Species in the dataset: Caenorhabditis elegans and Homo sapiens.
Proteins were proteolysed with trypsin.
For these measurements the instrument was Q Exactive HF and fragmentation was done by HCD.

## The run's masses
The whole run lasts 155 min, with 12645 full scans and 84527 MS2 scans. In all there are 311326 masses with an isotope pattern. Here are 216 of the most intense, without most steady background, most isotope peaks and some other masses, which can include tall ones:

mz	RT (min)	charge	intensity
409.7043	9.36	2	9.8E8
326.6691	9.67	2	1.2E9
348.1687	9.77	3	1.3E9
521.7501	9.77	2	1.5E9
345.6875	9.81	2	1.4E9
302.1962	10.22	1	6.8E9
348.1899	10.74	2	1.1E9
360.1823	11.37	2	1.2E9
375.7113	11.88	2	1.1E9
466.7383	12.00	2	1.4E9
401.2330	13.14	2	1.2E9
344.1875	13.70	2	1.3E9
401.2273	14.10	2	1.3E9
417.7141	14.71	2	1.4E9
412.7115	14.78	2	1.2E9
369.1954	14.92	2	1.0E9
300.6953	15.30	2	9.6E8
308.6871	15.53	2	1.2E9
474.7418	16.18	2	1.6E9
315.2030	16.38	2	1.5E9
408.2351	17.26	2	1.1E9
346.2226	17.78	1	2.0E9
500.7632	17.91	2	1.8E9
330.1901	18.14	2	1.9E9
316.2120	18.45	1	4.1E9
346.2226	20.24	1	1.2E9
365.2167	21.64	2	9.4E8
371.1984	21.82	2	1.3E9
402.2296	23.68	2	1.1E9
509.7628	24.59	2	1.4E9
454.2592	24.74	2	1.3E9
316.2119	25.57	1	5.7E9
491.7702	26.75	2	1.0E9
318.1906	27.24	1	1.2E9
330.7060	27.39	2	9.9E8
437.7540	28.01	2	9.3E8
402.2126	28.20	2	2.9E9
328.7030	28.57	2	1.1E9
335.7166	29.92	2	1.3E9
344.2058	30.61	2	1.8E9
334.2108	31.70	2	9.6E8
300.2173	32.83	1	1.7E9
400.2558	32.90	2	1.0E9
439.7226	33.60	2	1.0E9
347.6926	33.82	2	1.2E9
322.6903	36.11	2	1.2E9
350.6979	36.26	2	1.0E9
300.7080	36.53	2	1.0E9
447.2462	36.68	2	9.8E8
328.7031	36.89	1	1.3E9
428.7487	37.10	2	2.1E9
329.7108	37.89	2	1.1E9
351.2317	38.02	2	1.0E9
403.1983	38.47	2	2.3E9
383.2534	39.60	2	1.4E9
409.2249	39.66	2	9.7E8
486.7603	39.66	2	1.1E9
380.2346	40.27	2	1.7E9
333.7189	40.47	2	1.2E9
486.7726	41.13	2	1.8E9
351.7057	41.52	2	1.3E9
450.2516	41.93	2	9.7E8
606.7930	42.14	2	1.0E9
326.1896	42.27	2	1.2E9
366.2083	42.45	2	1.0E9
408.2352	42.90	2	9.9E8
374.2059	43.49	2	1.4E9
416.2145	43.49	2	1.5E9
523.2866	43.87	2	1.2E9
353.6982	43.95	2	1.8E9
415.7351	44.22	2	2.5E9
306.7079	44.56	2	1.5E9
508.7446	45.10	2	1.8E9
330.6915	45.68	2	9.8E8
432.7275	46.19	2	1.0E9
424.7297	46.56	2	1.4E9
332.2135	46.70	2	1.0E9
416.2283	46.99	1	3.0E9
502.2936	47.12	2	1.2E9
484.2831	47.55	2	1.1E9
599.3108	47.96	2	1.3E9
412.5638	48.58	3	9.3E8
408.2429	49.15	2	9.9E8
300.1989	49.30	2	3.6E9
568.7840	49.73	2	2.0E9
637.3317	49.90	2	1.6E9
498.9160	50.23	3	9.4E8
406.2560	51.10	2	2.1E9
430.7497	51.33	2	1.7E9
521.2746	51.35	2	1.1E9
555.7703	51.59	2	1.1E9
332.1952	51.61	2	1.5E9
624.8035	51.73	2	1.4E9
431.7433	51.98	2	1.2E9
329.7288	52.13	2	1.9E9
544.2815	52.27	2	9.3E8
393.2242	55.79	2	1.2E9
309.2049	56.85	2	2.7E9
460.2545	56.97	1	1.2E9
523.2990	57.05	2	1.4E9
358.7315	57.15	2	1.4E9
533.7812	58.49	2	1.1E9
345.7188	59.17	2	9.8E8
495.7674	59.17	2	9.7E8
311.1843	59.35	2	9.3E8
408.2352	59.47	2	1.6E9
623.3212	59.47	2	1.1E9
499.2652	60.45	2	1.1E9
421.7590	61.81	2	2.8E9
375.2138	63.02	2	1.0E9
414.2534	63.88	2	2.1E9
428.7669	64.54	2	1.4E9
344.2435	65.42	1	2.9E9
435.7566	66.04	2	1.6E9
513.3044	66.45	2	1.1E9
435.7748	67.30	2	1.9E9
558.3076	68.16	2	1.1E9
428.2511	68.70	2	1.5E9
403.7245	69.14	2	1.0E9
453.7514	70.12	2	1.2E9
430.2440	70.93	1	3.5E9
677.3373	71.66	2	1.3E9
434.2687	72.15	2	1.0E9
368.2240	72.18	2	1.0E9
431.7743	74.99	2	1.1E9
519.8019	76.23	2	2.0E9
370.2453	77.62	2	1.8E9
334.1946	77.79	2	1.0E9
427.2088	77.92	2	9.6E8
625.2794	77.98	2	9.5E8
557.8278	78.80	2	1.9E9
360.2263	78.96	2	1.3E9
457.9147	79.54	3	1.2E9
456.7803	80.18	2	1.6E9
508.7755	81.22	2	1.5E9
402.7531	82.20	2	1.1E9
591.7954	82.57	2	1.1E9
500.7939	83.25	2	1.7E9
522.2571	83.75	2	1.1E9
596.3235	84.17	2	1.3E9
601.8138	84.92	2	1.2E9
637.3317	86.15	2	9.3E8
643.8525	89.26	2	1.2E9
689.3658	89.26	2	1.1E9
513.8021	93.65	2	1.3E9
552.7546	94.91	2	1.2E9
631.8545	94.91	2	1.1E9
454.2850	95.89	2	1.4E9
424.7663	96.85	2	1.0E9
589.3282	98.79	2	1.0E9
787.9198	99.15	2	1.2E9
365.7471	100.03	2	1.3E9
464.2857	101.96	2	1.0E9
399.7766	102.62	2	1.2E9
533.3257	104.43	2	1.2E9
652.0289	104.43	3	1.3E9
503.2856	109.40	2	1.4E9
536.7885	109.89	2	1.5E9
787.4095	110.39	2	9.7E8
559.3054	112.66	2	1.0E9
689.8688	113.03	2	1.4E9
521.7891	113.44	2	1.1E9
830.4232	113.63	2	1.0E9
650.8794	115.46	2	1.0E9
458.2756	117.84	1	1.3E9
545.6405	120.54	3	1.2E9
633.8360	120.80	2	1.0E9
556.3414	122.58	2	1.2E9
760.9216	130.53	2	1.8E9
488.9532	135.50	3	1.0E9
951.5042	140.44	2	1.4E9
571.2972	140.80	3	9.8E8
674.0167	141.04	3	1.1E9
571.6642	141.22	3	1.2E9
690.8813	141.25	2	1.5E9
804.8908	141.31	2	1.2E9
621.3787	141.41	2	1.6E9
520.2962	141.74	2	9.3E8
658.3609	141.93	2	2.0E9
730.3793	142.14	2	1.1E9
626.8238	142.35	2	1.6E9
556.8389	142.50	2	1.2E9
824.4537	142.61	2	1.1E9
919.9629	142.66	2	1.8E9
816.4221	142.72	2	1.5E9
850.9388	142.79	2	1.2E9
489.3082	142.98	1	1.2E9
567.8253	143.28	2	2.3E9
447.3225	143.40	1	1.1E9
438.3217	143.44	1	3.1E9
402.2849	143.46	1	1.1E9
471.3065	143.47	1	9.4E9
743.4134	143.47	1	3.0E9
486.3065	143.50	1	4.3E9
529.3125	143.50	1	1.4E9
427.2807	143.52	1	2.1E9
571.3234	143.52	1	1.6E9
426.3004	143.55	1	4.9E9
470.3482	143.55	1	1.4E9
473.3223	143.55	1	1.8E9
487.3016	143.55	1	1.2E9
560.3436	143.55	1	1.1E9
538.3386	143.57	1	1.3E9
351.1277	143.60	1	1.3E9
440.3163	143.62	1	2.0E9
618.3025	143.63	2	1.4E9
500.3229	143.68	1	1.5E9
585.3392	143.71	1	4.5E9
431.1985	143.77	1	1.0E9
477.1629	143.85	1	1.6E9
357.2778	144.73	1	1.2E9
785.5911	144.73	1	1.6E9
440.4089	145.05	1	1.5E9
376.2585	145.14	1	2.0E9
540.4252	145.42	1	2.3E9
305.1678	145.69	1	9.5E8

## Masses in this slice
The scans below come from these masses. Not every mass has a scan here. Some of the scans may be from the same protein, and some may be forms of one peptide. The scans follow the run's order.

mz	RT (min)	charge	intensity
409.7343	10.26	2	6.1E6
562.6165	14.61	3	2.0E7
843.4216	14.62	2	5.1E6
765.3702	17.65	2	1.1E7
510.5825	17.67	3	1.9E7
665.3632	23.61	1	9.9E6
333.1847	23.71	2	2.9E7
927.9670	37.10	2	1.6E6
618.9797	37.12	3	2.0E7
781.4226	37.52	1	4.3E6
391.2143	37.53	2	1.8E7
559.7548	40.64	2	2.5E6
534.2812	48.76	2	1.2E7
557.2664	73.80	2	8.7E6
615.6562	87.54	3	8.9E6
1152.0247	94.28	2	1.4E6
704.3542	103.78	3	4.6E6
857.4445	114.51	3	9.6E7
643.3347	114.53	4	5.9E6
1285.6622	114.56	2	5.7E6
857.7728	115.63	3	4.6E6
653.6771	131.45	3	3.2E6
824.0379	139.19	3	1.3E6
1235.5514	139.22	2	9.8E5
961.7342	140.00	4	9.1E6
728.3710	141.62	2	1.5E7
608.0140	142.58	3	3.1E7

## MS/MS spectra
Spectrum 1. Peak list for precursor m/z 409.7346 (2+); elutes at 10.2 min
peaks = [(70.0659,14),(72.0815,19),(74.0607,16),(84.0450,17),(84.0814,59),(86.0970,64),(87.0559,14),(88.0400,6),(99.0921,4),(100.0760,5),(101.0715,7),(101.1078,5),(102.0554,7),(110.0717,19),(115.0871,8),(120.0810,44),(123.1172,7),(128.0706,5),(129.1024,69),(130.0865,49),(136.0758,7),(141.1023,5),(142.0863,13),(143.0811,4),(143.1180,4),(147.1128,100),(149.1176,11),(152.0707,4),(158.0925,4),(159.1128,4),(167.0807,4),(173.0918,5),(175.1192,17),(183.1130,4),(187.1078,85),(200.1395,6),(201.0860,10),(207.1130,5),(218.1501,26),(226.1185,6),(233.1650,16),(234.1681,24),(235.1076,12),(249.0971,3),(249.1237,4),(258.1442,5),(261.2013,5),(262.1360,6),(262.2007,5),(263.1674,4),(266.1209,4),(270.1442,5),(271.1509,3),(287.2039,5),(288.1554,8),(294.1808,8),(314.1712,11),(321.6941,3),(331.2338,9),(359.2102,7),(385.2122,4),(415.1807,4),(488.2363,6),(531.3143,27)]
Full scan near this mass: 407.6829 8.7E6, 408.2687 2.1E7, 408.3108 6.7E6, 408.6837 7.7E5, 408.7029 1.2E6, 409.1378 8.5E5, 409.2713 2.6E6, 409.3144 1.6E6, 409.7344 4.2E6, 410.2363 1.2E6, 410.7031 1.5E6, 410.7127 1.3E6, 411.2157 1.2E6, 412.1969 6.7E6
Labelled peaks: 147.11: y(1) +K; 218.15: y(2) +A; 331.23: y(3) +I; 531.31: y(5) +AE; 359.21: y(6)++ +K[Carboxymethyl]; 288.16: b(2) +TK[Carboxymethyl]; 488.24: b(4) +AE; 129.10: y(1)-H2O; 130.09: y(1)-NH3; 200.14: y(2)-H2O; 270.14: b(2)-H2O; 74.06: a(1); 314.17: AEI internal; 84.05: imm E-H2O; 84.08: imm K-NH3; 86.10: imm L/I; 101.11: imm K; 102.06: imm E
Peptide call: TK[Carboxymethyl]AEIAK - moderate
Source protein: Cytochrome b-c1 complex subunit Rieske, mitochondrial (isp-1, O44512), if the peptide is right

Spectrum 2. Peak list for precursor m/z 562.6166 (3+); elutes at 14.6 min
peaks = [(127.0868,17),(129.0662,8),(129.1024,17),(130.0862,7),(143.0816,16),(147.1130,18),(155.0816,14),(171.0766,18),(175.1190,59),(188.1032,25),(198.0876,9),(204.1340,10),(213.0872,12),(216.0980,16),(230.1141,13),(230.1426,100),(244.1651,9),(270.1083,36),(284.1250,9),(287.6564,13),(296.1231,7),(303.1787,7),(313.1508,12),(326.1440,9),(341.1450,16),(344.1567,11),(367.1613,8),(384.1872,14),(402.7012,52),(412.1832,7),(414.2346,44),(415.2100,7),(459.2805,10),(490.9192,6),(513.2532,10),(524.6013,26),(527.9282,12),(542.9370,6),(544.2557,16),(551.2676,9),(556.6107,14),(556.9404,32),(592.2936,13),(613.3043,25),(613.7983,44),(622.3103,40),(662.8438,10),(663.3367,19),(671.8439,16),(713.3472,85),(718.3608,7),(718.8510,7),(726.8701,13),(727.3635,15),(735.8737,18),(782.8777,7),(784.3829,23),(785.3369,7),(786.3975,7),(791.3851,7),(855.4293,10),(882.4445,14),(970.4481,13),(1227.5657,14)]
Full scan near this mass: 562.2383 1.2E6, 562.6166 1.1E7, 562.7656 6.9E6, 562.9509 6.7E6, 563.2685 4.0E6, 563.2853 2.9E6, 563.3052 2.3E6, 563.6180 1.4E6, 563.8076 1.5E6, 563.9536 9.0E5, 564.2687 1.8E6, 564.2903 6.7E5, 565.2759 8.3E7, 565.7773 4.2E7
Labelled peaks: 175.12: y(1) +R; 459.28: y(3) +QR; 230.14: y(3)++; 287.66: y(4)++ +D; 402.70: y(6)++ +TE; 622.31: y(10)++; 671.84: y(11)++ +V; 735.87: y(12)++ +Q; 490.92: y(12)+++; 786.40: y(13)++ +T; 524.60: y(13)+++; 216.10: b(2) +NT; 344.16: b(3) +Q; 882.44: b(8); 1227.57: b(11) +TED; 613.30: y(10)-H2O++; 613.80: y(10)-NH3++; 662.84: y(11)-H2O++; 663.34: y(11)-NH3++; 726.87: y(12)-H2O++; 727.36: y(12)-NH3++; 198.09: b(2)-H2O; 326.14: b(3)-H2O; 188.10: a(2); 556.61: precursor-H2O+++; 556.94: precursor-NH3+++; 230.11: TQ internal
Peptide call: NTQVPARDTEDQRR - very strong
Source protein: Cytochrome b-c1 complex subunit Rieske, mitochondrial (isp-1, O44512)

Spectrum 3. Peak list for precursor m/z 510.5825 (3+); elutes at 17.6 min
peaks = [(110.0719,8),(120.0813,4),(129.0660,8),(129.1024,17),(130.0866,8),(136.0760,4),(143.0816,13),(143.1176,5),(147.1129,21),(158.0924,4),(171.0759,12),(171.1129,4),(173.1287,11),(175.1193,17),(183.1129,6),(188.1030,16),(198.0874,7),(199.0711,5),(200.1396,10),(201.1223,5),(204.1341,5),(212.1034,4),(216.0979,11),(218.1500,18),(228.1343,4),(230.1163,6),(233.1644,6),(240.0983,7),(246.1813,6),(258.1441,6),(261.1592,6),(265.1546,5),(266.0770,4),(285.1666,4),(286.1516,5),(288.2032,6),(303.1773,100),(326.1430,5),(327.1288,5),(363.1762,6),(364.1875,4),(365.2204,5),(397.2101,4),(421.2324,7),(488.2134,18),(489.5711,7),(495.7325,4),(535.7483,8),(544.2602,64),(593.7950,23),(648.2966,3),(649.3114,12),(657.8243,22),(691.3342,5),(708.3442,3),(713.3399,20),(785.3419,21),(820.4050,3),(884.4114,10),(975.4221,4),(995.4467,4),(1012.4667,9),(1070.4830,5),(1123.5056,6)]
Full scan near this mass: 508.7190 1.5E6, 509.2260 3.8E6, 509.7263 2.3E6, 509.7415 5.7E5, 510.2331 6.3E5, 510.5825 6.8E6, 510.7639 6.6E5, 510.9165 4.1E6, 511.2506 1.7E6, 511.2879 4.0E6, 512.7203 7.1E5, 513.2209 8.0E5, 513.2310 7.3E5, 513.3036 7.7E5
Compared with scan 2, this peptide measures about 156.10 Da lighter. Shared peaks include scan 2's b(2) and y(1). Moved by the same mass, divided by the ion's charge: scan 2's y(3) to 303.18 (y(2) here), y(10)++ to 544.26 (y(9)++ here), y(11)++ to 593.80 (y(10)++ here), y(12)++ to 657.82 (y(11)++ here), y(13)++ to 708.34 (y(12)++ here).
Labelled peaks: 175.12: y(1) +R; 303.18: y(2) +Q; 648.30: y(5) +TED; 495.73: y(8)++ +ARD; 544.26: y(9)++ +P; 593.80: y(10)++ +V; 657.82: y(11)++ +Q; 708.34: y(12)++ +T; 216.10: b(2) +NT; 158.09: y(1)-NH3; 285.17: y(2)-H2O; 286.15: y(2)-NH3; 1070.48: y(9)-NH3; 535.75: y(9)-NH3++; 649.31: y(11)-NH3++; 198.09: b(2)-H2O; 199.07: b(2)-NH3; 326.14: b(3)-H2O; 327.13: b(3)-NH3; 188.10: a(2); 200.14: QV-CO internal; 228.13: QV internal
Peptide call: NTQVPARDTEDQR - very strong
Source protein: Cytochrome b-c1 complex subunit Rieske, mitochondrial (isp-1, O44512)

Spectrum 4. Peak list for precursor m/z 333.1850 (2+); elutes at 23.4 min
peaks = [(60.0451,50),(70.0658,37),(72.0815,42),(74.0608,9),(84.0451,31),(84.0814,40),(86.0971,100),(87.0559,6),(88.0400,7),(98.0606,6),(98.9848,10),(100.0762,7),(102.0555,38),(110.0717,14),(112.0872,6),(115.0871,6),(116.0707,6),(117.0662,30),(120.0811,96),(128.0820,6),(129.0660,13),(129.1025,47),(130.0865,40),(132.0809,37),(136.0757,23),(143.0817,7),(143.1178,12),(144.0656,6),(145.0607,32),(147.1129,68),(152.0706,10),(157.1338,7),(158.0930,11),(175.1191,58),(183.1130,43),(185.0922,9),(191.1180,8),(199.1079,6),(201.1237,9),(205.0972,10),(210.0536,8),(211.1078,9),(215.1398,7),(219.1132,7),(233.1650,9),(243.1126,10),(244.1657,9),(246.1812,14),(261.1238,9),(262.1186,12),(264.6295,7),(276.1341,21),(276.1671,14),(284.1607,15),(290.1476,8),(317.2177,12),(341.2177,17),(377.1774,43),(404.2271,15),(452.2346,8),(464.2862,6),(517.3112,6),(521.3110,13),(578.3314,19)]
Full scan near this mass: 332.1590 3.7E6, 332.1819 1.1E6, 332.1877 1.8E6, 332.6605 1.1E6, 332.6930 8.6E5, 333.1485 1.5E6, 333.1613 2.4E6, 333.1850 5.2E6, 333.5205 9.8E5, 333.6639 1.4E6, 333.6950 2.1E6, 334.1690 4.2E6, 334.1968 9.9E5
Labelled peaks: 147.11: y(1) +K; 246.18: y(2) +V; 317.22: y(3) +A; 464.29: y(4) +F; 521.31: y(5) +G; 578.33: y(6) +G; 145.06: b(2) +SG; 129.10: y(1)-H2O; 130.09: y(1)-NH3; 60.05: a(1); 117.07: a(2); 262.12: GGF internal; 276.13: GFA internal; 72.08: imm V; 84.08: imm K-NH3; 120.08: imm F
Peptide call: SGGFAVK - strong
Source protein: Cytochrome b-c1 complex subunit Rieske, mitochondrial (isp-1, O44512)

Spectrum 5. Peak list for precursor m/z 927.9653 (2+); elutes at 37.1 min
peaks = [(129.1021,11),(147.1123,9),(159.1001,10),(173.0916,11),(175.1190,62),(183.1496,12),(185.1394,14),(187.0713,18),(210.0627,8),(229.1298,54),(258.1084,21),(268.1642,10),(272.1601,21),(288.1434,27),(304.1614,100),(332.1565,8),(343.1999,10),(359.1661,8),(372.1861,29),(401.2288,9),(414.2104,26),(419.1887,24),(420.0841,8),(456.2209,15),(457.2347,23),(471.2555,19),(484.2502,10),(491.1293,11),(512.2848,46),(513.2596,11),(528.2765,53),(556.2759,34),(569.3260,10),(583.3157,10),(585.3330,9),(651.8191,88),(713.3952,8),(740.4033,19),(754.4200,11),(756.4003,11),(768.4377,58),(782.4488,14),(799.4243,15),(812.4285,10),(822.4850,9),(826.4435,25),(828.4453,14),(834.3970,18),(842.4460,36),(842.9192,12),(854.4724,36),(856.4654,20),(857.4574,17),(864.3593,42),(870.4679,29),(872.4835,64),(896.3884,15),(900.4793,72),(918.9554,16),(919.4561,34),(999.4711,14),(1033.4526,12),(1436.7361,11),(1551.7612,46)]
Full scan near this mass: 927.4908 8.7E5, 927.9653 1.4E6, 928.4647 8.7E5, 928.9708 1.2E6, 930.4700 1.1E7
Labelled peaks: 175.12: y(1) +R; 304.16: y(2) +E; 419.19: y(3) +D; 896.39: y(7); 1033.45: y(8) +H; 651.82: y(10)++ +LR; 842.92: y(14)++; 268.16: b(3) +AVP; 822.49: b(8); 1436.74: b(13); 1551.76: b(14) +D; 834.40: y(14)-NH3++; 918.96: precursor-H2O++; 919.46: precursor-NH3++
Peptide call: AVPVADLRHPQHDDER - very strong
Source protein: Cytochrome b-c1 complex subunit Rieske, mitochondrial (isp-1, O44512)

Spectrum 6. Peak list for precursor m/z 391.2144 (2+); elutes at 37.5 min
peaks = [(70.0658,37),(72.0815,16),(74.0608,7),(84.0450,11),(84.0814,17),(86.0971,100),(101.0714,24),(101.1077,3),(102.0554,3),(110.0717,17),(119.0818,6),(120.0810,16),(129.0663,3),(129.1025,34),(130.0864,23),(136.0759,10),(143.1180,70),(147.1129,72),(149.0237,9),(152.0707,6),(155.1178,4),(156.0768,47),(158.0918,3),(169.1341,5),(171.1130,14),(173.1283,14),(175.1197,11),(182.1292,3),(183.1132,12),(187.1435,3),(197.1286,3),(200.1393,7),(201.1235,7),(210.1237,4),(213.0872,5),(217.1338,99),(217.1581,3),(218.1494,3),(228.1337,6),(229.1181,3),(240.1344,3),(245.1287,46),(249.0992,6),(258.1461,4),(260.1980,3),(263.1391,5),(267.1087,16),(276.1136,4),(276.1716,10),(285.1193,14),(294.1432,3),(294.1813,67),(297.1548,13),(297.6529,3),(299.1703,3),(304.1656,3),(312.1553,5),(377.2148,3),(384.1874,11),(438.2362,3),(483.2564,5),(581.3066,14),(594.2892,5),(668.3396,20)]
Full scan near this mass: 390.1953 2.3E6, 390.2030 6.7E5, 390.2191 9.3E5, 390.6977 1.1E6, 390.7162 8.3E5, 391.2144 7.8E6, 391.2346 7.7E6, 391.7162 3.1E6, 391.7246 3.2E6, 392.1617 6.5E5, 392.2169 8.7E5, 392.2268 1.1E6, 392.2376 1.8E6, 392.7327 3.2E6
Labelled peaks: 175.12: y(1) +R; 377.21: y(3) +TT; 581.31: y(5) +GF; 668.34: y(6) +S; 201.12: b(2) +LS; 258.15: b(3) +G; 158.09: y(1)-NH3; 183.11: b(2)-H2O; 240.13: b(3)-H2O; 173.13: a(2); 74.06: imm T; 86.10: imm L/I; 120.08: imm F
Peptide call: LSGFTTR - very strong
Source protein: ABC transporter domain-containing protein (pmp-1, Q18597)

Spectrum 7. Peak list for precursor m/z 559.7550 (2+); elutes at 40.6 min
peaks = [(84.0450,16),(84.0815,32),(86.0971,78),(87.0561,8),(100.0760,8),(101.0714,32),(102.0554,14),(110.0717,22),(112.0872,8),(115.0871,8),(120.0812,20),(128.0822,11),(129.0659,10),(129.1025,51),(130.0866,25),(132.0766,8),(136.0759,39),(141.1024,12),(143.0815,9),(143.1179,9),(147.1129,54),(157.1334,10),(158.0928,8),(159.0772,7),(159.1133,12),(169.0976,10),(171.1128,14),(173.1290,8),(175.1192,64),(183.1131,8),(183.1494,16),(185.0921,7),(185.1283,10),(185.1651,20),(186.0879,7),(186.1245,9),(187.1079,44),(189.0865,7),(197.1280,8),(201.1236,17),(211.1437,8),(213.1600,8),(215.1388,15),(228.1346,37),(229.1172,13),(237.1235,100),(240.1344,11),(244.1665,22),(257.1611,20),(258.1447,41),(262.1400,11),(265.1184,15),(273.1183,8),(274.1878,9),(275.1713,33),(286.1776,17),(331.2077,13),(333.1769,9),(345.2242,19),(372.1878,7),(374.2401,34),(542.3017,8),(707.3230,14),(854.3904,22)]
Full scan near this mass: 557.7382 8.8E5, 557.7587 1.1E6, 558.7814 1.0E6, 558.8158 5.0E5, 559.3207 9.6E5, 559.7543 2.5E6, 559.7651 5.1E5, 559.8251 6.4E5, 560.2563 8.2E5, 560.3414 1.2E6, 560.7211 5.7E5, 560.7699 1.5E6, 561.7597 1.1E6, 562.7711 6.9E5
Labelled peaks: 147.11: y(1) +K; 262.14: y(2) +D; 333.18: y(3) +A; 707.32: y(7); 854.39: y(8) +F; 265.12: b(2) +TY; 129.10: y(1)-H2O; 130.09: y(1)-NH3; 237.12: a(2); 84.05: imm E-H2O; 84.08: imm K-NH3; 102.06: imm E; 120.08: imm F; 136.08: imm Y
Peptide call: TYFGTSEADK - very strong
Source protein: rRNA biogenesis protein RRP36 (CELE_T22H9.1, Q8MNX1)

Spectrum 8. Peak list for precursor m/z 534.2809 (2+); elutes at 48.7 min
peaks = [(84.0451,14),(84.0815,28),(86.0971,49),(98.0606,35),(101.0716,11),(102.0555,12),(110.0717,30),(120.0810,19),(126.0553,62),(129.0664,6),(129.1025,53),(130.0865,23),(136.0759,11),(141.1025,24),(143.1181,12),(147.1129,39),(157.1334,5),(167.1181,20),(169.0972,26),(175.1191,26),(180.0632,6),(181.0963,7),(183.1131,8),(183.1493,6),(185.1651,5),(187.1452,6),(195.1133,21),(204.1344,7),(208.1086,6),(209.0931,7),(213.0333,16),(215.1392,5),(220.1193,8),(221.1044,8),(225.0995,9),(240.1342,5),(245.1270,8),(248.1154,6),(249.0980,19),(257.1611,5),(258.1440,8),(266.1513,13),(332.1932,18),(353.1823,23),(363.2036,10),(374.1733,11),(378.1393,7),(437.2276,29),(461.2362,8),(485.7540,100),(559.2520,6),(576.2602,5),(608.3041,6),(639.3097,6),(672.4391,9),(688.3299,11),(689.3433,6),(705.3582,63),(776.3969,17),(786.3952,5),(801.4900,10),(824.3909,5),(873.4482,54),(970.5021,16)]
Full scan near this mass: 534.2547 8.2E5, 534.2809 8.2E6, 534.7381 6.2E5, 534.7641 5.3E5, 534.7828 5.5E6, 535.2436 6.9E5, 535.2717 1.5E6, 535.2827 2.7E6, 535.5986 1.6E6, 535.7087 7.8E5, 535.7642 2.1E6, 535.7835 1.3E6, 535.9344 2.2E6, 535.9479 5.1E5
Labelled peaks: 147.11: y(1) +K; 332.19: y(3) +GQ; 461.24: y(4) +E; 608.30: y(5) +F; 705.36: y(6) +P; 353.18: y(6)++; 776.40: y(7) +A; 873.45: y(8) +P; 437.23: y(8)++; 970.50: y(9) +P; 485.75: y(9)++; 195.11: b(2) +PP; 363.20: b(4) +PA; 129.10: y(1)-H2O; 130.09: y(1)-NH3; 257.16: y(2)-H2O; 258.14: y(2)-NH3; 688.33: y(6)-NH3; 167.12: a(2); 141.10: PA-CO internal; 169.10: PA internal; 245.13: PF internal; 266.15: PPA internal; 374.17: PFE internal; 559.25: PFEGQ internal; 84.05: imm E-H2O; 84.08: imm K-NH3; 101.07: imm Q; 102.06: imm E; 120.08: imm F
Peptide call: PPPAPFEGQK - very strong
Source protein: Bms1-type G domain-containing protein (CELE_Y61A9LA.10, Q9N306)

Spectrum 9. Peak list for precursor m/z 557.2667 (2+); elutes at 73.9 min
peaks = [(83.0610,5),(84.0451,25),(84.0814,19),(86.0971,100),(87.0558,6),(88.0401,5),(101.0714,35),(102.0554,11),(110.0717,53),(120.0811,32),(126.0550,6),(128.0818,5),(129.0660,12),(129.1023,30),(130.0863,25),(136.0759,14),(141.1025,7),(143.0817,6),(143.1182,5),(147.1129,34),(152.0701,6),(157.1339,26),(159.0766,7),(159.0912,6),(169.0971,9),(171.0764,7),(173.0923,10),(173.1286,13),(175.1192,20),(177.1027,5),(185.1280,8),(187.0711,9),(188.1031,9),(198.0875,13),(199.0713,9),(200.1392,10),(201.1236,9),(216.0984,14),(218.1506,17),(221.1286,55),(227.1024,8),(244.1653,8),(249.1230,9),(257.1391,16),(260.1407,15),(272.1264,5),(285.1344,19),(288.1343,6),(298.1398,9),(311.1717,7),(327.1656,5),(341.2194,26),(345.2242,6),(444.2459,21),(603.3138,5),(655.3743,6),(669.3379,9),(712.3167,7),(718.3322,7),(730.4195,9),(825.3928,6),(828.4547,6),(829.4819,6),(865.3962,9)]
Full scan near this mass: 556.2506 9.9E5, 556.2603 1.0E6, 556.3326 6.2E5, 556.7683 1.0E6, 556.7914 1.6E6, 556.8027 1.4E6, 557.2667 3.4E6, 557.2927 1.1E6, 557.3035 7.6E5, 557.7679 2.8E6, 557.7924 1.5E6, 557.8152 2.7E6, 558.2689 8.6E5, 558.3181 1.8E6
Labelled peaks: 147.11: y(1) +K; 603.31: y(5); 718.33: y(6) +D; 865.40: y(7) +F; 249.12: b(2) +TF; 129.10: y(1)-H2O; 130.09: y(1)-NH3; 221.13: a(2); 84.05: imm E-H2O; 84.08: imm K-NH3; 87.06: imm N; 88.04: imm D; 102.06: imm E; 120.08: imm F
Peptide call: TFFDVNNEK - very strong
Source protein: ABC transporter domain-containing protein (pmp-1, Q18597)

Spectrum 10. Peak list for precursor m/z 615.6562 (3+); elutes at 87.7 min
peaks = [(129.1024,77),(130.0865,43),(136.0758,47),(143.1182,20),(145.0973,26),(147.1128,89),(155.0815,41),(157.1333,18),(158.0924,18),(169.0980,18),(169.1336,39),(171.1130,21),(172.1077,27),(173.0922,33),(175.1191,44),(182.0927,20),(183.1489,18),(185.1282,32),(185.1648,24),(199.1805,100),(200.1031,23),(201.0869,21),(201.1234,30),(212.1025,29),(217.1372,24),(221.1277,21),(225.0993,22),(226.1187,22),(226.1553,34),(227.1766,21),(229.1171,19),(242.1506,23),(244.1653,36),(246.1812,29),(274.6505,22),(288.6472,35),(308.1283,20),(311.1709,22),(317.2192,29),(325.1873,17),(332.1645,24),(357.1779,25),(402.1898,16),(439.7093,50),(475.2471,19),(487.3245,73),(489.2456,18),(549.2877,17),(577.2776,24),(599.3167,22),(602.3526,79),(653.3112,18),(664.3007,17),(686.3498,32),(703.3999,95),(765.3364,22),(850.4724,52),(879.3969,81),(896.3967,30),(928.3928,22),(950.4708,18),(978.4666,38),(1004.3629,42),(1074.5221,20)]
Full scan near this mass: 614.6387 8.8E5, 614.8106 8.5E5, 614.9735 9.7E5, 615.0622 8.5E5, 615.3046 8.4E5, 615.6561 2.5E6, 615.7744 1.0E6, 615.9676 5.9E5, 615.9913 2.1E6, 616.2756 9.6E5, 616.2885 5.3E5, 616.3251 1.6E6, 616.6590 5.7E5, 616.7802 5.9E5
Labelled peaks: 147.11: y(1) +K; 246.18: y(2) +V; 317.22: y(3) +A; 487.32: y(5) +GL; 244.17: y(5)++; 602.35: y(6) +N[Deamidated]; 703.40: y(7) +T; 850.47: y(8) +F; 549.29: y(17)+++; 200.10: b(2) +QA; 129.10: y(1)-H2O; 130.09: y(1)-NH3; 686.35: y(14)-NH3++; 182.09: b(2)-H2O; 577.28: b(6)-NH3; 288.65: b(6)-H2O++; 664.30: b(7)-NH3; 332.16: b(7)-H2O++; 879.40: b(10)-NH3; 439.71: b(10)-H2O++; 978.47: b(11)-NH3; 489.25: b(11)-H2O++; 172.11: a(2); 143.12: AV-CO internal; 157.13: LA-CO internal; 171.11: AV internal; 185.13: LA internal; 225.10: SH internal; 242.15: AAV internal; 357.18: N[Deamidated]GLA internal
Peptide call: QAAVSHSTGGVFTN[Deamidated]GLAVK - strong
Source protein: Cytochrome b-c1 complex subunit Rieske, mitochondrial (isp-1, O44512)

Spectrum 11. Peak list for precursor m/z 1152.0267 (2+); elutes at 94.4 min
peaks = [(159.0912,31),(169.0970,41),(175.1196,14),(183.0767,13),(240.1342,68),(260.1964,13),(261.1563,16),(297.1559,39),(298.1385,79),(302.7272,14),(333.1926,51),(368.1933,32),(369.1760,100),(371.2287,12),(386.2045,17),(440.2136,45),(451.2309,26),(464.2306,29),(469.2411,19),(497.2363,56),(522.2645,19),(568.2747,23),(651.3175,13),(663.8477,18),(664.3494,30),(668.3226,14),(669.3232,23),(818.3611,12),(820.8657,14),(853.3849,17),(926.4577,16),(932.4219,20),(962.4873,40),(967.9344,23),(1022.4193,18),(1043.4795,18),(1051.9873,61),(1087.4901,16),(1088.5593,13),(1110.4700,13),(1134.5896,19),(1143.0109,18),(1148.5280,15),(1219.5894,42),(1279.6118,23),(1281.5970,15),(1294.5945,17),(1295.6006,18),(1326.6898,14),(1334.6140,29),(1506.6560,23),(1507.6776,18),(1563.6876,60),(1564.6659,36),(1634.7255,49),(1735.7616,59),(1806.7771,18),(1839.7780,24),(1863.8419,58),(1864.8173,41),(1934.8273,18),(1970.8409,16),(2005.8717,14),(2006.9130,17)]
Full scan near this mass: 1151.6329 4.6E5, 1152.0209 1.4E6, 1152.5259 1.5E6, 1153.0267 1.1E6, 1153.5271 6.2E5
Labelled peaks: 333.19: y(2) +WK; 464.23: y(3) +M; 962.49: y(7); 1219.59: y(10) +AAD; 1334.61: y(11) +D; 1506.66: y(13) +GD; 1563.69: y(14) +G; 1634.73: y(15) +A; 1735.76: y(16) +T; 1806.78: y(17) +A; 1863.84: y(18) +G; 932.42: y(18)++; 967.93: y(19)++ +A; 2005.87: y(20) +A; 1051.99: y(21)++ +P; 1087.49: y(22)++ +A; 298.14: b(3) +[Acetyl]-SAP; 369.18: b(4) +A; 440.21: b(5) +A; 497.24: b(6) +G; 568.27: b(7) +A; 669.32: b(8) +T; 1839.78: b(20); 1970.84: b(21) +M; 1043.48: y(21)-NH3++; 183.08: b(2)-H2O; 651.32: b(8)-H2O; 469.24: a(6); 1143.01: precursor-H2O++; 169.10: AP internal; 240.13: APA internal; 297.16: PAAG internal; 368.19: PAAGA internal; 159.09: imm W
Peptide call: [Acetyl]-SAPAAGATAGGDDAADRNVEMWK - very strong
Source protein: Eukaryotic peptide chain release factor subunit 1 (erfa-1, O16520)

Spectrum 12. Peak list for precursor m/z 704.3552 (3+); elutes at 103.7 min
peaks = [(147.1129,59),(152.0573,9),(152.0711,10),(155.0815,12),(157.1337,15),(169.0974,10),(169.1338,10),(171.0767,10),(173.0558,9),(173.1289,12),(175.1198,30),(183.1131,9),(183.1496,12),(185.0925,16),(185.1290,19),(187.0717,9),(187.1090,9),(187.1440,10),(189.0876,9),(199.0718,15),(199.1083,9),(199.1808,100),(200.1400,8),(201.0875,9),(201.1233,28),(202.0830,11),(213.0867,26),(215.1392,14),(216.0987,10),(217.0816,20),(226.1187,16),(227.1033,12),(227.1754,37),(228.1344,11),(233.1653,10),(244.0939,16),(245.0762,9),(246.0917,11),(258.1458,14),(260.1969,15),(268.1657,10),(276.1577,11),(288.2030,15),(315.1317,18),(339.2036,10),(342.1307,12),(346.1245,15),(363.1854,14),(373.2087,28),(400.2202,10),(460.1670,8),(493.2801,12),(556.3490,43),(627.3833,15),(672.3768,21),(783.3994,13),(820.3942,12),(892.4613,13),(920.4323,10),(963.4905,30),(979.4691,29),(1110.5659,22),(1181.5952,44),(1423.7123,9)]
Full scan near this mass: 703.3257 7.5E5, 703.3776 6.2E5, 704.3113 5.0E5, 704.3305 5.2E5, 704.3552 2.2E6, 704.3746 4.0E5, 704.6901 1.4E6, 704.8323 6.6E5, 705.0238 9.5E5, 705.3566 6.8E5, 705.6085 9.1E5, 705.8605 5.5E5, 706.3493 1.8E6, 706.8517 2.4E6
Labelled peaks: 147.11: y(1) +K; 276.16: y(2) +E; 373.21: y(3) +P; 187.11: y(3)++; 672.38: y(6) +GNK; 963.49: y(8) +YQ; 1110.57: y(9) +F; 1181.60: y(10) +A; 1423.71: y(12) +EI; 820.39: y(14)++ +SE; 227.18: b(2) +LI; 258.15: y(2)-H2O; 783.40: y(7)-NH3; 199.18: a(2); 346.12: SEE internal; 460.17: NSEE internal
Peptide call: LIMNSEEIAFYQGNKPEK - very strong
Source protein: ABC transporter domain-containing protein (pmp-1, Q18597)

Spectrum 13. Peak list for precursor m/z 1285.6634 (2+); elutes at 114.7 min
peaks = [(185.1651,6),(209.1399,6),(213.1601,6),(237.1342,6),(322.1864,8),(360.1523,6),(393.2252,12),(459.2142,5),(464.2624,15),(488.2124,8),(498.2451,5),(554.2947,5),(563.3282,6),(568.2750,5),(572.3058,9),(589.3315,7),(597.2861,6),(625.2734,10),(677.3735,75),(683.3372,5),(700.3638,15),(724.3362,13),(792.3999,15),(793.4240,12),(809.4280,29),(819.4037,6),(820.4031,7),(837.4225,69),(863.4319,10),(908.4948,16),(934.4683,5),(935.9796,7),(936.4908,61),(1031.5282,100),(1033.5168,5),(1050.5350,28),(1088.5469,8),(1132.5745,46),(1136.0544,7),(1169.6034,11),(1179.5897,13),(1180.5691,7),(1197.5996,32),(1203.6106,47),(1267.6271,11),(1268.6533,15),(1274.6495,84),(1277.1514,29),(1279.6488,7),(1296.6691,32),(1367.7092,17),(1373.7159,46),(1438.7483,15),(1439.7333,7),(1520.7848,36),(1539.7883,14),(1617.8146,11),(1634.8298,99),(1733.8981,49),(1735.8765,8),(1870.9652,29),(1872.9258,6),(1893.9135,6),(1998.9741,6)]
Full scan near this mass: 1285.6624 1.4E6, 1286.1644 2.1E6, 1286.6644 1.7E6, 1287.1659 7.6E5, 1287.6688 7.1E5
Labelled peaks: 322.19: y(2) +FR; 393.23: y(3) +A; 464.26: y(4) +A; 563.33: y(5) +V; 677.37: y(6) +N; 792.40: y(7) +D; 863.43: y(8) +A; 934.47: y(9) +A; 1031.53: y(10) +P; 1132.57: y(11) +T; 1203.61: y(12) +A; 1274.65: y(13) +A; 1373.72: y(14) +V; 1520.78: y(15) +F; 1634.83: y(16) +N; 1733.90: y(17) +V; 1870.97: y(18) +H; 935.98: y(18)++; 1179.59: y(23)++; 213.16: b(2) +VI; 572.31: b(6); 700.36: b(7) +Q; 837.42: b(8) +H; 936.49: b(9) +V; 1050.54: b(10) +N; 1197.60: b(11) +F; 1296.67: b(12) +V; 1367.71: b(13) +A; 1438.75: b(14) +A; 1539.79: b(15) +T; 1617.81: y(16)-NH3; 554.29: b(6)-H2O; 683.34: b(7)-NH3; 819.40: b(8)-H2O; 820.40: b(8)-NH3; 1033.52: b(10)-NH3; 1180.57: b(11)-NH3; 1279.65: b(12)-NH3; 185.17: a(2); 809.43: a(8); 908.49: a(9); 1169.60: a(11); 1277.15: precursor-NH3++; 209.14: HV-CO internal; 237.13: HV internal; 360.15: SGSQ internal; 498.25: HVNF internal; 568.28: PAADNV internal
Peptide call: VISGSQQHVNFVAATPAADNVAAFR - very strong
Source protein: Cytochrome b-c1 complex subunit Rieske, mitochondrial (isp-1, O44512)

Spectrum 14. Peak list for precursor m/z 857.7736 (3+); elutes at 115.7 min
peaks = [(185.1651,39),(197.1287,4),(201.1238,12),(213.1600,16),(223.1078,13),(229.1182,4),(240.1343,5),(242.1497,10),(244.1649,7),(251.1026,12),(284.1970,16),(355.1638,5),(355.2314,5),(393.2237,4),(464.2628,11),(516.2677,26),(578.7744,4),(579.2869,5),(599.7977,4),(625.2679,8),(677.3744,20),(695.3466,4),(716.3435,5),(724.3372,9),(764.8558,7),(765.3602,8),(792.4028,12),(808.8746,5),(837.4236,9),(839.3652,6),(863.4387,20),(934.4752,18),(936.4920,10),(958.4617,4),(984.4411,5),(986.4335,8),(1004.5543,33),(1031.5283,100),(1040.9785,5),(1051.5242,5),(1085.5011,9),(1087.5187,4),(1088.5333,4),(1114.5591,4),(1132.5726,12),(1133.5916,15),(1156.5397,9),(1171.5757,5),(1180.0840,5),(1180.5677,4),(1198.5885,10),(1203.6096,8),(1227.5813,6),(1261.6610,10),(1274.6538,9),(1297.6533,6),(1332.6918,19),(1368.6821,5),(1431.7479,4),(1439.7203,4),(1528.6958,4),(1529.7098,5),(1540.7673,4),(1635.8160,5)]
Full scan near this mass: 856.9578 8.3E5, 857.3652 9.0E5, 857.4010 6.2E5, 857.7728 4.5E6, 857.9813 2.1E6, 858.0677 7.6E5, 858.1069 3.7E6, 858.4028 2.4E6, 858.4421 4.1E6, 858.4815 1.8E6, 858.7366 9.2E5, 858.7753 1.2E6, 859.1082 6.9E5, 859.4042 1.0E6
Relative to scan 13, the neutral mass is about 0.99 Da heavier. Shared peaks include that scan's y(6), y(7), y(8), y(9), y(10), y(11), y(12) and y(13). Shifted by that mass: scan 13's b(10) to 1051.52, b(11) to 1198.59, b(12) to 1297.65, b(13) to 1368.68, b(14) to 1439.72.
Labelled peaks: 393.22: y(3) +AFR; 464.26: y(4) +A; 677.37: y(6) +NV; 792.40: y(7) +D; 863.44: y(8) +A; 934.48: y(9) +A; 1031.53: y(10) +P; 516.27: y(10)++; 1132.57: y(11) +T; 1203.61: y(12) +A; 1274.65: y(13) +A; 1635.82: y(16) +N[Deamidated]FV; 1180.08: y(23)++; 213.16: b(2) +VI; 837.42: b(8); 936.49: b(9) +V; 1051.52: b(10) +N[Deamidated]; 1198.59: b(11) +F; 599.80: b(11)++; 1297.65: b(12) +V; 1368.68: b(13) +A; 1439.72: b(14) +A; 1540.77: b(15) +T; 1114.56: y(11)-H2O; 1180.57: b(11)-H2O; 185.17: a(2); 201.12: IS internal; 240.13: PAA internal; 242.15: VAA internal; 355.16: PAAD internal
Peptide call: VISGSQQHVN[Deamidated]FVAATPAADNVAAFR - very strong
Source protein: Cytochrome b-c1 complex subunit Rieske, mitochondrial (isp-1, O44512)

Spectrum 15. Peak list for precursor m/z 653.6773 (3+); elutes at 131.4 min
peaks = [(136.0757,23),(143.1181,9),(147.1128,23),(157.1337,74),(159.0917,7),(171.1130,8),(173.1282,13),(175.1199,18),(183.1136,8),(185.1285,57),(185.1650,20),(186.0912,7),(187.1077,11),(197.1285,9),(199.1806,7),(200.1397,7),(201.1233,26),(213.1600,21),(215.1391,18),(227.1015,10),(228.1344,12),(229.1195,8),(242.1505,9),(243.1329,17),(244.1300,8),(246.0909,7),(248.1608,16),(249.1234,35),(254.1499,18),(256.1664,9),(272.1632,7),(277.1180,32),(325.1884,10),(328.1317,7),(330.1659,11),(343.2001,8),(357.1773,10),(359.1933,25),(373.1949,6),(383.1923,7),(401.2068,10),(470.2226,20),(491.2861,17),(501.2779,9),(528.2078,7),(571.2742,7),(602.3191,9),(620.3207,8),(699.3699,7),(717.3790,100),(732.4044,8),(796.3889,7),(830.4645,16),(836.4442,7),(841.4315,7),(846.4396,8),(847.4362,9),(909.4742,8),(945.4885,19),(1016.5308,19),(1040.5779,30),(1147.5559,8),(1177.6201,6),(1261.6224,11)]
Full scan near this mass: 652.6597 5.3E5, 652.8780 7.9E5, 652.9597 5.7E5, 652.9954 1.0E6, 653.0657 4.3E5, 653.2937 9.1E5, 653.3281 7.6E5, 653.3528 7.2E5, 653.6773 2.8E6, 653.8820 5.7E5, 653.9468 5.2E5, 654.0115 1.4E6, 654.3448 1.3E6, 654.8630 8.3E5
Labelled peaks: 147.11: y(1) +K; 248.16: y(2) +T; 491.29: y(4) +GK[Carboxymethyl]; 620.32: y(5) +E; 717.38: y(6) +P; 359.19: y(6)++; 830.46: y(7) +I; 945.49: y(8) +D; 1016.53: y(9) +A; 1147.56: y(10) +M; 1261.62: y(11) +N; 185.13: b(2) +AL; 256.17: b(3) +A; 343.20: b(4) +S; 602.32: y(5)-H2O; 699.37: y(6)-H2O; 325.19: b(4)-H2O; 847.44: b(16)-H2O++; 157.13: a(2); 173.13: SI-CO internal; 183.11: SI-H2O internal; 200.14: IN-CO internal; 201.12: SI internal; 215.14: IE-CO internal; 227.10: PE internal; 228.13: IN internal; 229.12: DI internal; 243.13: IE internal; 244.13: GK[Carboxymethyl] internal; 246.09: NM internal; 254.15: LAS-H2O internal; 272.16: LAS internal; 330.17: SIE internal; 357.18: EIN internal; 401.21: ASIE internal; 470.22: PEGK[Carboxymethyl] internal; 571.27: PEGK[Carboxymethyl]T internal
Peptide call: ALASIEINMADIPEGK[Carboxymethyl]TK - moderate
Source protein: Cytochrome b-c1 complex subunit Rieske, mitochondrial (isp-1, O44512), if the peptide is right

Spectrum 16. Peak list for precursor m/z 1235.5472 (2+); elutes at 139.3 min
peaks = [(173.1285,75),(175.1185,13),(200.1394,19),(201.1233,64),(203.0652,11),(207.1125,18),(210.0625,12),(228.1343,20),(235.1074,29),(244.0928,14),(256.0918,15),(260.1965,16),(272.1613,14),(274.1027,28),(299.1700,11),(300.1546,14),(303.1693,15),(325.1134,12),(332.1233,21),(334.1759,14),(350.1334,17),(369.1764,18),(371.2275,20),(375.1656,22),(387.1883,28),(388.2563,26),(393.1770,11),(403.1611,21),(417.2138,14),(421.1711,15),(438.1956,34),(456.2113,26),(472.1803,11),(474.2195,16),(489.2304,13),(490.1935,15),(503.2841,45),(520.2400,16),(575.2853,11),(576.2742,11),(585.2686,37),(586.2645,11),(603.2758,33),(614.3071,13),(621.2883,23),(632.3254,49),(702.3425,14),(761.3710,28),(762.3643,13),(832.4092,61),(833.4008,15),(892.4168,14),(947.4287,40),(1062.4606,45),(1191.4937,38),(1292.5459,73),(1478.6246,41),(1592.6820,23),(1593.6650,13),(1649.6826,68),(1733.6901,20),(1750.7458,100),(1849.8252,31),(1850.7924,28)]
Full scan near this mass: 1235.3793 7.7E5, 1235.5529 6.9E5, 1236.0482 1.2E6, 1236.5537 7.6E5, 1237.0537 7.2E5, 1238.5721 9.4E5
Labelled peaks: 260.20: y(2) +LK; 388.26: y(3) +Q; 503.28: y(4) +D; 632.33: y(5) +E; 761.37: y(6) +E; 832.41: y(7) +A; 947.43: y(8) +D; 1062.46: y(9) +D; 1191.49: y(10) +E; 1292.55: y(11) +T; 1478.62: y(12) +W; 1592.68: y(13) +N; 1649.68: y(14) +G; 1750.75: y(15) +T; 1849.83: y(16) +V; 201.12: b(2) +SI; 272.16: b(3) +A; 387.19: b(4) +D; 474.22: b(5) +S; 621.29: b(6) +F; 371.23: y(3)-NH3; 614.31: y(5)-H2O; 1733.69: y(15)-NH3; 369.18: b(4)-H2O; 456.21: b(5)-H2O; 603.28: b(6)-H2O; 702.34: b(7)-H2O; 173.13: a(2); 203.07: DS internal; 207.11: SF-CO internal; 235.11: SF internal; 244.09: DQ internal; 256.09: ADS-H2O internal; 274.10: ADS internal; 300.15: IAD internal; 332.12: DSF-H2O internal; 334.18: SFV internal; 350.13: DSF internal; 421.17: ADSF internal
Peptide call: SIADSFVTGNWTEDDAEEDQLK - very strong
Source protein: Bms1-type G domain-containing protein (CELE_Y61A9LA.10, Q9N306)

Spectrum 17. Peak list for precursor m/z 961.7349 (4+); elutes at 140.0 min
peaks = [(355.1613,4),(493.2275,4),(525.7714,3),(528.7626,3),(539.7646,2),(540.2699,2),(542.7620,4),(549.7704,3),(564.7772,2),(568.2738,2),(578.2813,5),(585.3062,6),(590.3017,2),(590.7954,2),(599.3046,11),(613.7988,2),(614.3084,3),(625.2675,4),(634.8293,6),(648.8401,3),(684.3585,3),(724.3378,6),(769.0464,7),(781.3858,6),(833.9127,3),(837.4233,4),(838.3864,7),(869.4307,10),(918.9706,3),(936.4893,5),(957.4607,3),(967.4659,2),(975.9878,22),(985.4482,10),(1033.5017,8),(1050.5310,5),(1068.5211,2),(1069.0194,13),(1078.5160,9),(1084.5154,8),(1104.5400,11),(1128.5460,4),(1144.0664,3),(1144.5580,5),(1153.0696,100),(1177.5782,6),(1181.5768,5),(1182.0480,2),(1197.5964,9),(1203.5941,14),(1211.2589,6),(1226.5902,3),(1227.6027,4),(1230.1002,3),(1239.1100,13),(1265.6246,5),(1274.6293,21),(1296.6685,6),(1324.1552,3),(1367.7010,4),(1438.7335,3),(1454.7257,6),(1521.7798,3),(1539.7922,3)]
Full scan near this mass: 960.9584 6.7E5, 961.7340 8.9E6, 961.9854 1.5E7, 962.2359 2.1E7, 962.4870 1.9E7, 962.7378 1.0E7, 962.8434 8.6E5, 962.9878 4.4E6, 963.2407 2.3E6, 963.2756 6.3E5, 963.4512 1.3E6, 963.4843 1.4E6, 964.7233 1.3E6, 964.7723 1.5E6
Relative to scan 13, this peptide measures about 1273.60 Da heavier. Shared peaks include scan 13's b(8), b(9), b(10), b(11), b(12), b(13), b(14) and b(15).
Labelled peaks: 781.39: y(7); 1078.52: y(10) +PAE; 539.76: y(10)++; 1177.58: y(11) +V; 833.91: y(15)++; 869.43: y(16)++ +A; 918.97: y(17)++ +V; 975.99: y(18)++ +N; 1033.50: y(19)++ +D; 1069.02: y(20)++ +A; 1104.54: y(21)++ +A; 1153.07: y(22)++ +P; 769.05: y(22)+++; 1203.59: y(23)++ +T; 1239.11: y(24)++ +A; 1274.63: y(25)++ +A; 1324.16: y(26)++ +V; 1454.73: y(28)++ +NF; 1211.26: y(35)+++; 837.42: b(8); 936.49: b(9) +V; 1050.53: b(10) +N; 525.77: b(10)++; 1197.60: b(11) +F; 599.30: b(11)++; 1296.67: b(12) +V; 648.84: b(12)++; 1367.70: b(13) +A; 684.36: b(13)++; 1438.73: b(14) +A; 1539.79: b(15) +T; 967.47: y(18)-NH3++; 1144.07: y(22)-H2O++; 1144.56: y(22)-NH3++; 1230.10: y(24)-H2O++; 1265.62: y(25)-H2O++; 590.30: b(11)-H2O++; 590.80: b(11)-NH3++; 1521.78: b(15)-H2O; 355.16: PAAD internal; 568.27: PAADNV internal; 540.27: y(10)++ iso1
Peptide call: VISGSQQHVNFVAATPAADNVAAFRDVPAEFSTAEAR - very strong
Source protein: Cytochrome b-c1 complex subunit Rieske, mitochondrial (isp-1, O44512)

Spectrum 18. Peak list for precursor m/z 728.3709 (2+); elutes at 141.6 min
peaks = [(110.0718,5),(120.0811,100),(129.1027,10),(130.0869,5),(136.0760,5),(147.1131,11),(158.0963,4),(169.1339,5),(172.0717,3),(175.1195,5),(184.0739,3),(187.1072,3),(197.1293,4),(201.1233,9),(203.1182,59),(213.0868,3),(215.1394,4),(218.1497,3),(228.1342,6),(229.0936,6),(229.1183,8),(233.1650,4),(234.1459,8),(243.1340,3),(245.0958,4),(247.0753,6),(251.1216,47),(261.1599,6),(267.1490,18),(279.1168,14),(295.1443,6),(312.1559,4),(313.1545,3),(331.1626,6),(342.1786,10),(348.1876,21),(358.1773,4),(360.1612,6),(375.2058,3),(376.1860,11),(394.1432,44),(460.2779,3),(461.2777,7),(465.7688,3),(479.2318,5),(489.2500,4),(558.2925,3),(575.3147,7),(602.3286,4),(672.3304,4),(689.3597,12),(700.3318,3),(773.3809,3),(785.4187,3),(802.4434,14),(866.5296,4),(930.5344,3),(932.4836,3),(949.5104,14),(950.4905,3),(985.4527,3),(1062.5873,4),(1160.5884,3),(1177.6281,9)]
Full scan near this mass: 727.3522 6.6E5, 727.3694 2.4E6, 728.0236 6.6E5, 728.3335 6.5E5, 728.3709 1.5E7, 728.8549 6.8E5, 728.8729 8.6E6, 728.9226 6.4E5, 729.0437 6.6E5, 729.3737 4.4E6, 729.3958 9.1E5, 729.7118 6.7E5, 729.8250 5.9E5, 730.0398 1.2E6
Labelled peaks: 147.11: y(1) +K; 234.15: y(2) +S; 348.19: y(3) +N; 461.28: y(4) +I; 575.31: y(5) +N; 689.36: y(6) +N; 802.44: y(7) +L; 949.51: y(8) +F; 1062.59: y(9) +L; 1177.63: y(10) +D; 279.12: b(2) +FM; 394.14: b(3) +D; 129.10: y(1)-H2O; 130.09: y(1)-NH3; 331.16: y(3)-NH3; 558.29: y(5)-NH3; 672.33: y(6)-NH3; 785.42: y(7)-NH3; 932.48: y(8)-NH3; 1160.59: y(10)-NH3; 251.12: a(2); 201.12: DL-CO internal; 228.13: LN internal; 229.09: NN internal; 229.12: DL internal; 233.17: LF-CO internal; 247.08: MD internal; 261.16: LF internal; 342.18: LNN internal; 360.16: MDL internal; 375.21: FLN internal; 376.19: DLF internal; 489.25: FLNN internal; 120.08: imm F
Peptide call: FMDLFLNNINSK - very strong
Source protein: NADH-ubiquinone oxidoreductase chain 5 (nduo-5, P24896)

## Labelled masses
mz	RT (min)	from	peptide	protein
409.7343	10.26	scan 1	TK[Carboxymethyl]AEIAK (uncertain)	isp-1, if the peptide is right
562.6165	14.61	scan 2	NTQVPARDTEDQRR	isp-1
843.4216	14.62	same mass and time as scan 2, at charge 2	NTQVPARDTEDQRR	isp-1
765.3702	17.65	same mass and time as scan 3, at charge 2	NTQVPARDTEDQR	isp-1
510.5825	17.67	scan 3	NTQVPARDTEDQR	isp-1
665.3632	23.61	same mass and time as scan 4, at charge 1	SGGFAVK	isp-1
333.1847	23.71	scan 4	SGGFAVK	isp-1
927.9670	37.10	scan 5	AVPVADLRHPQHDDER	isp-1
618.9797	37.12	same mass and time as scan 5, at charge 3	AVPVADLRHPQHDDER	isp-1
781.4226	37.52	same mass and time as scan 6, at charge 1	LSGFTTR	pmp-1
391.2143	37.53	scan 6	LSGFTTR	pmp-1
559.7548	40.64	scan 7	TYFGTSEADK	rRNA biogenesis protein RRP36 (Q8MNX1)
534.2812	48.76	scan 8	PPPAPFEGQK	Bms1-type G domain-containing protein (Q9N306)
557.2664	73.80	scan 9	TFFDVNNEK	pmp-1
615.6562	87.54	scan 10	QAAVSHSTGGVFTN[Deamidated]GLAVK	isp-1
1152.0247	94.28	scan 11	[Acetyl]-SAPAAGATAGGDDAADRNVEMWK	erfa-1
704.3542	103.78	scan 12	LIMNSEEIAFYQGNKPEK	pmp-1
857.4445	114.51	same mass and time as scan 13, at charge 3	VISGSQQHVNFVAATPAADNVAAFR	isp-1
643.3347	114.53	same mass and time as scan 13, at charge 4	VISGSQQHVNFVAATPAADNVAAFR	isp-1
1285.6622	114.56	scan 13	VISGSQQHVNFVAATPAADNVAAFR	isp-1
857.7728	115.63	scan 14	VISGSQQHVN[Deamidated]FVAATPAADNVAAFR	isp-1
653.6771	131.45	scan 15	ALASIEINMADIPEGK[Carboxymethyl]TK (uncertain)	isp-1, if the peptide is right
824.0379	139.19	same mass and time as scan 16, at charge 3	SIADSFVTGNWTEDDAEEDQLK	Bms1-type G domain-containing protein (Q9N306)
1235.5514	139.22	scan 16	SIADSFVTGNWTEDDAEEDQLK	Bms1-type G domain-containing protein (Q9N306)
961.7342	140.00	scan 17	VISGSQQHVNFVAATPAADNVAAFRDVPAEFSTAEAR	isp-1
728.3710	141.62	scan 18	FMDLFLNNINSK	nduo-5
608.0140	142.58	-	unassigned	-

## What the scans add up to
- Scans 2, 3, 4, 5, 10, 13, 14 and 17: 7 peptides of Cytochrome b-c1 complex subunit Rieske, mitochondrial (isp-1, O44512). These scans cover residues 7-69, 98-111 and 190-205 of its 276 residues. Scans 1 and 15 may belong here too.
- Scans 6, 9 and 12: 3 peptides of ABC transporter domain-containing protein (pmp-1, Q18597). These scans cover residues 280-297, 344-352 and 392-398 of its 665 residues.
- Scans 8 and 16: 2 peptides of Bms1-type G domain-containing protein (CELE_Y61A9LA.10, Q9N306). These scans cover residues 2-11 and 532-553 of its 1055 residues.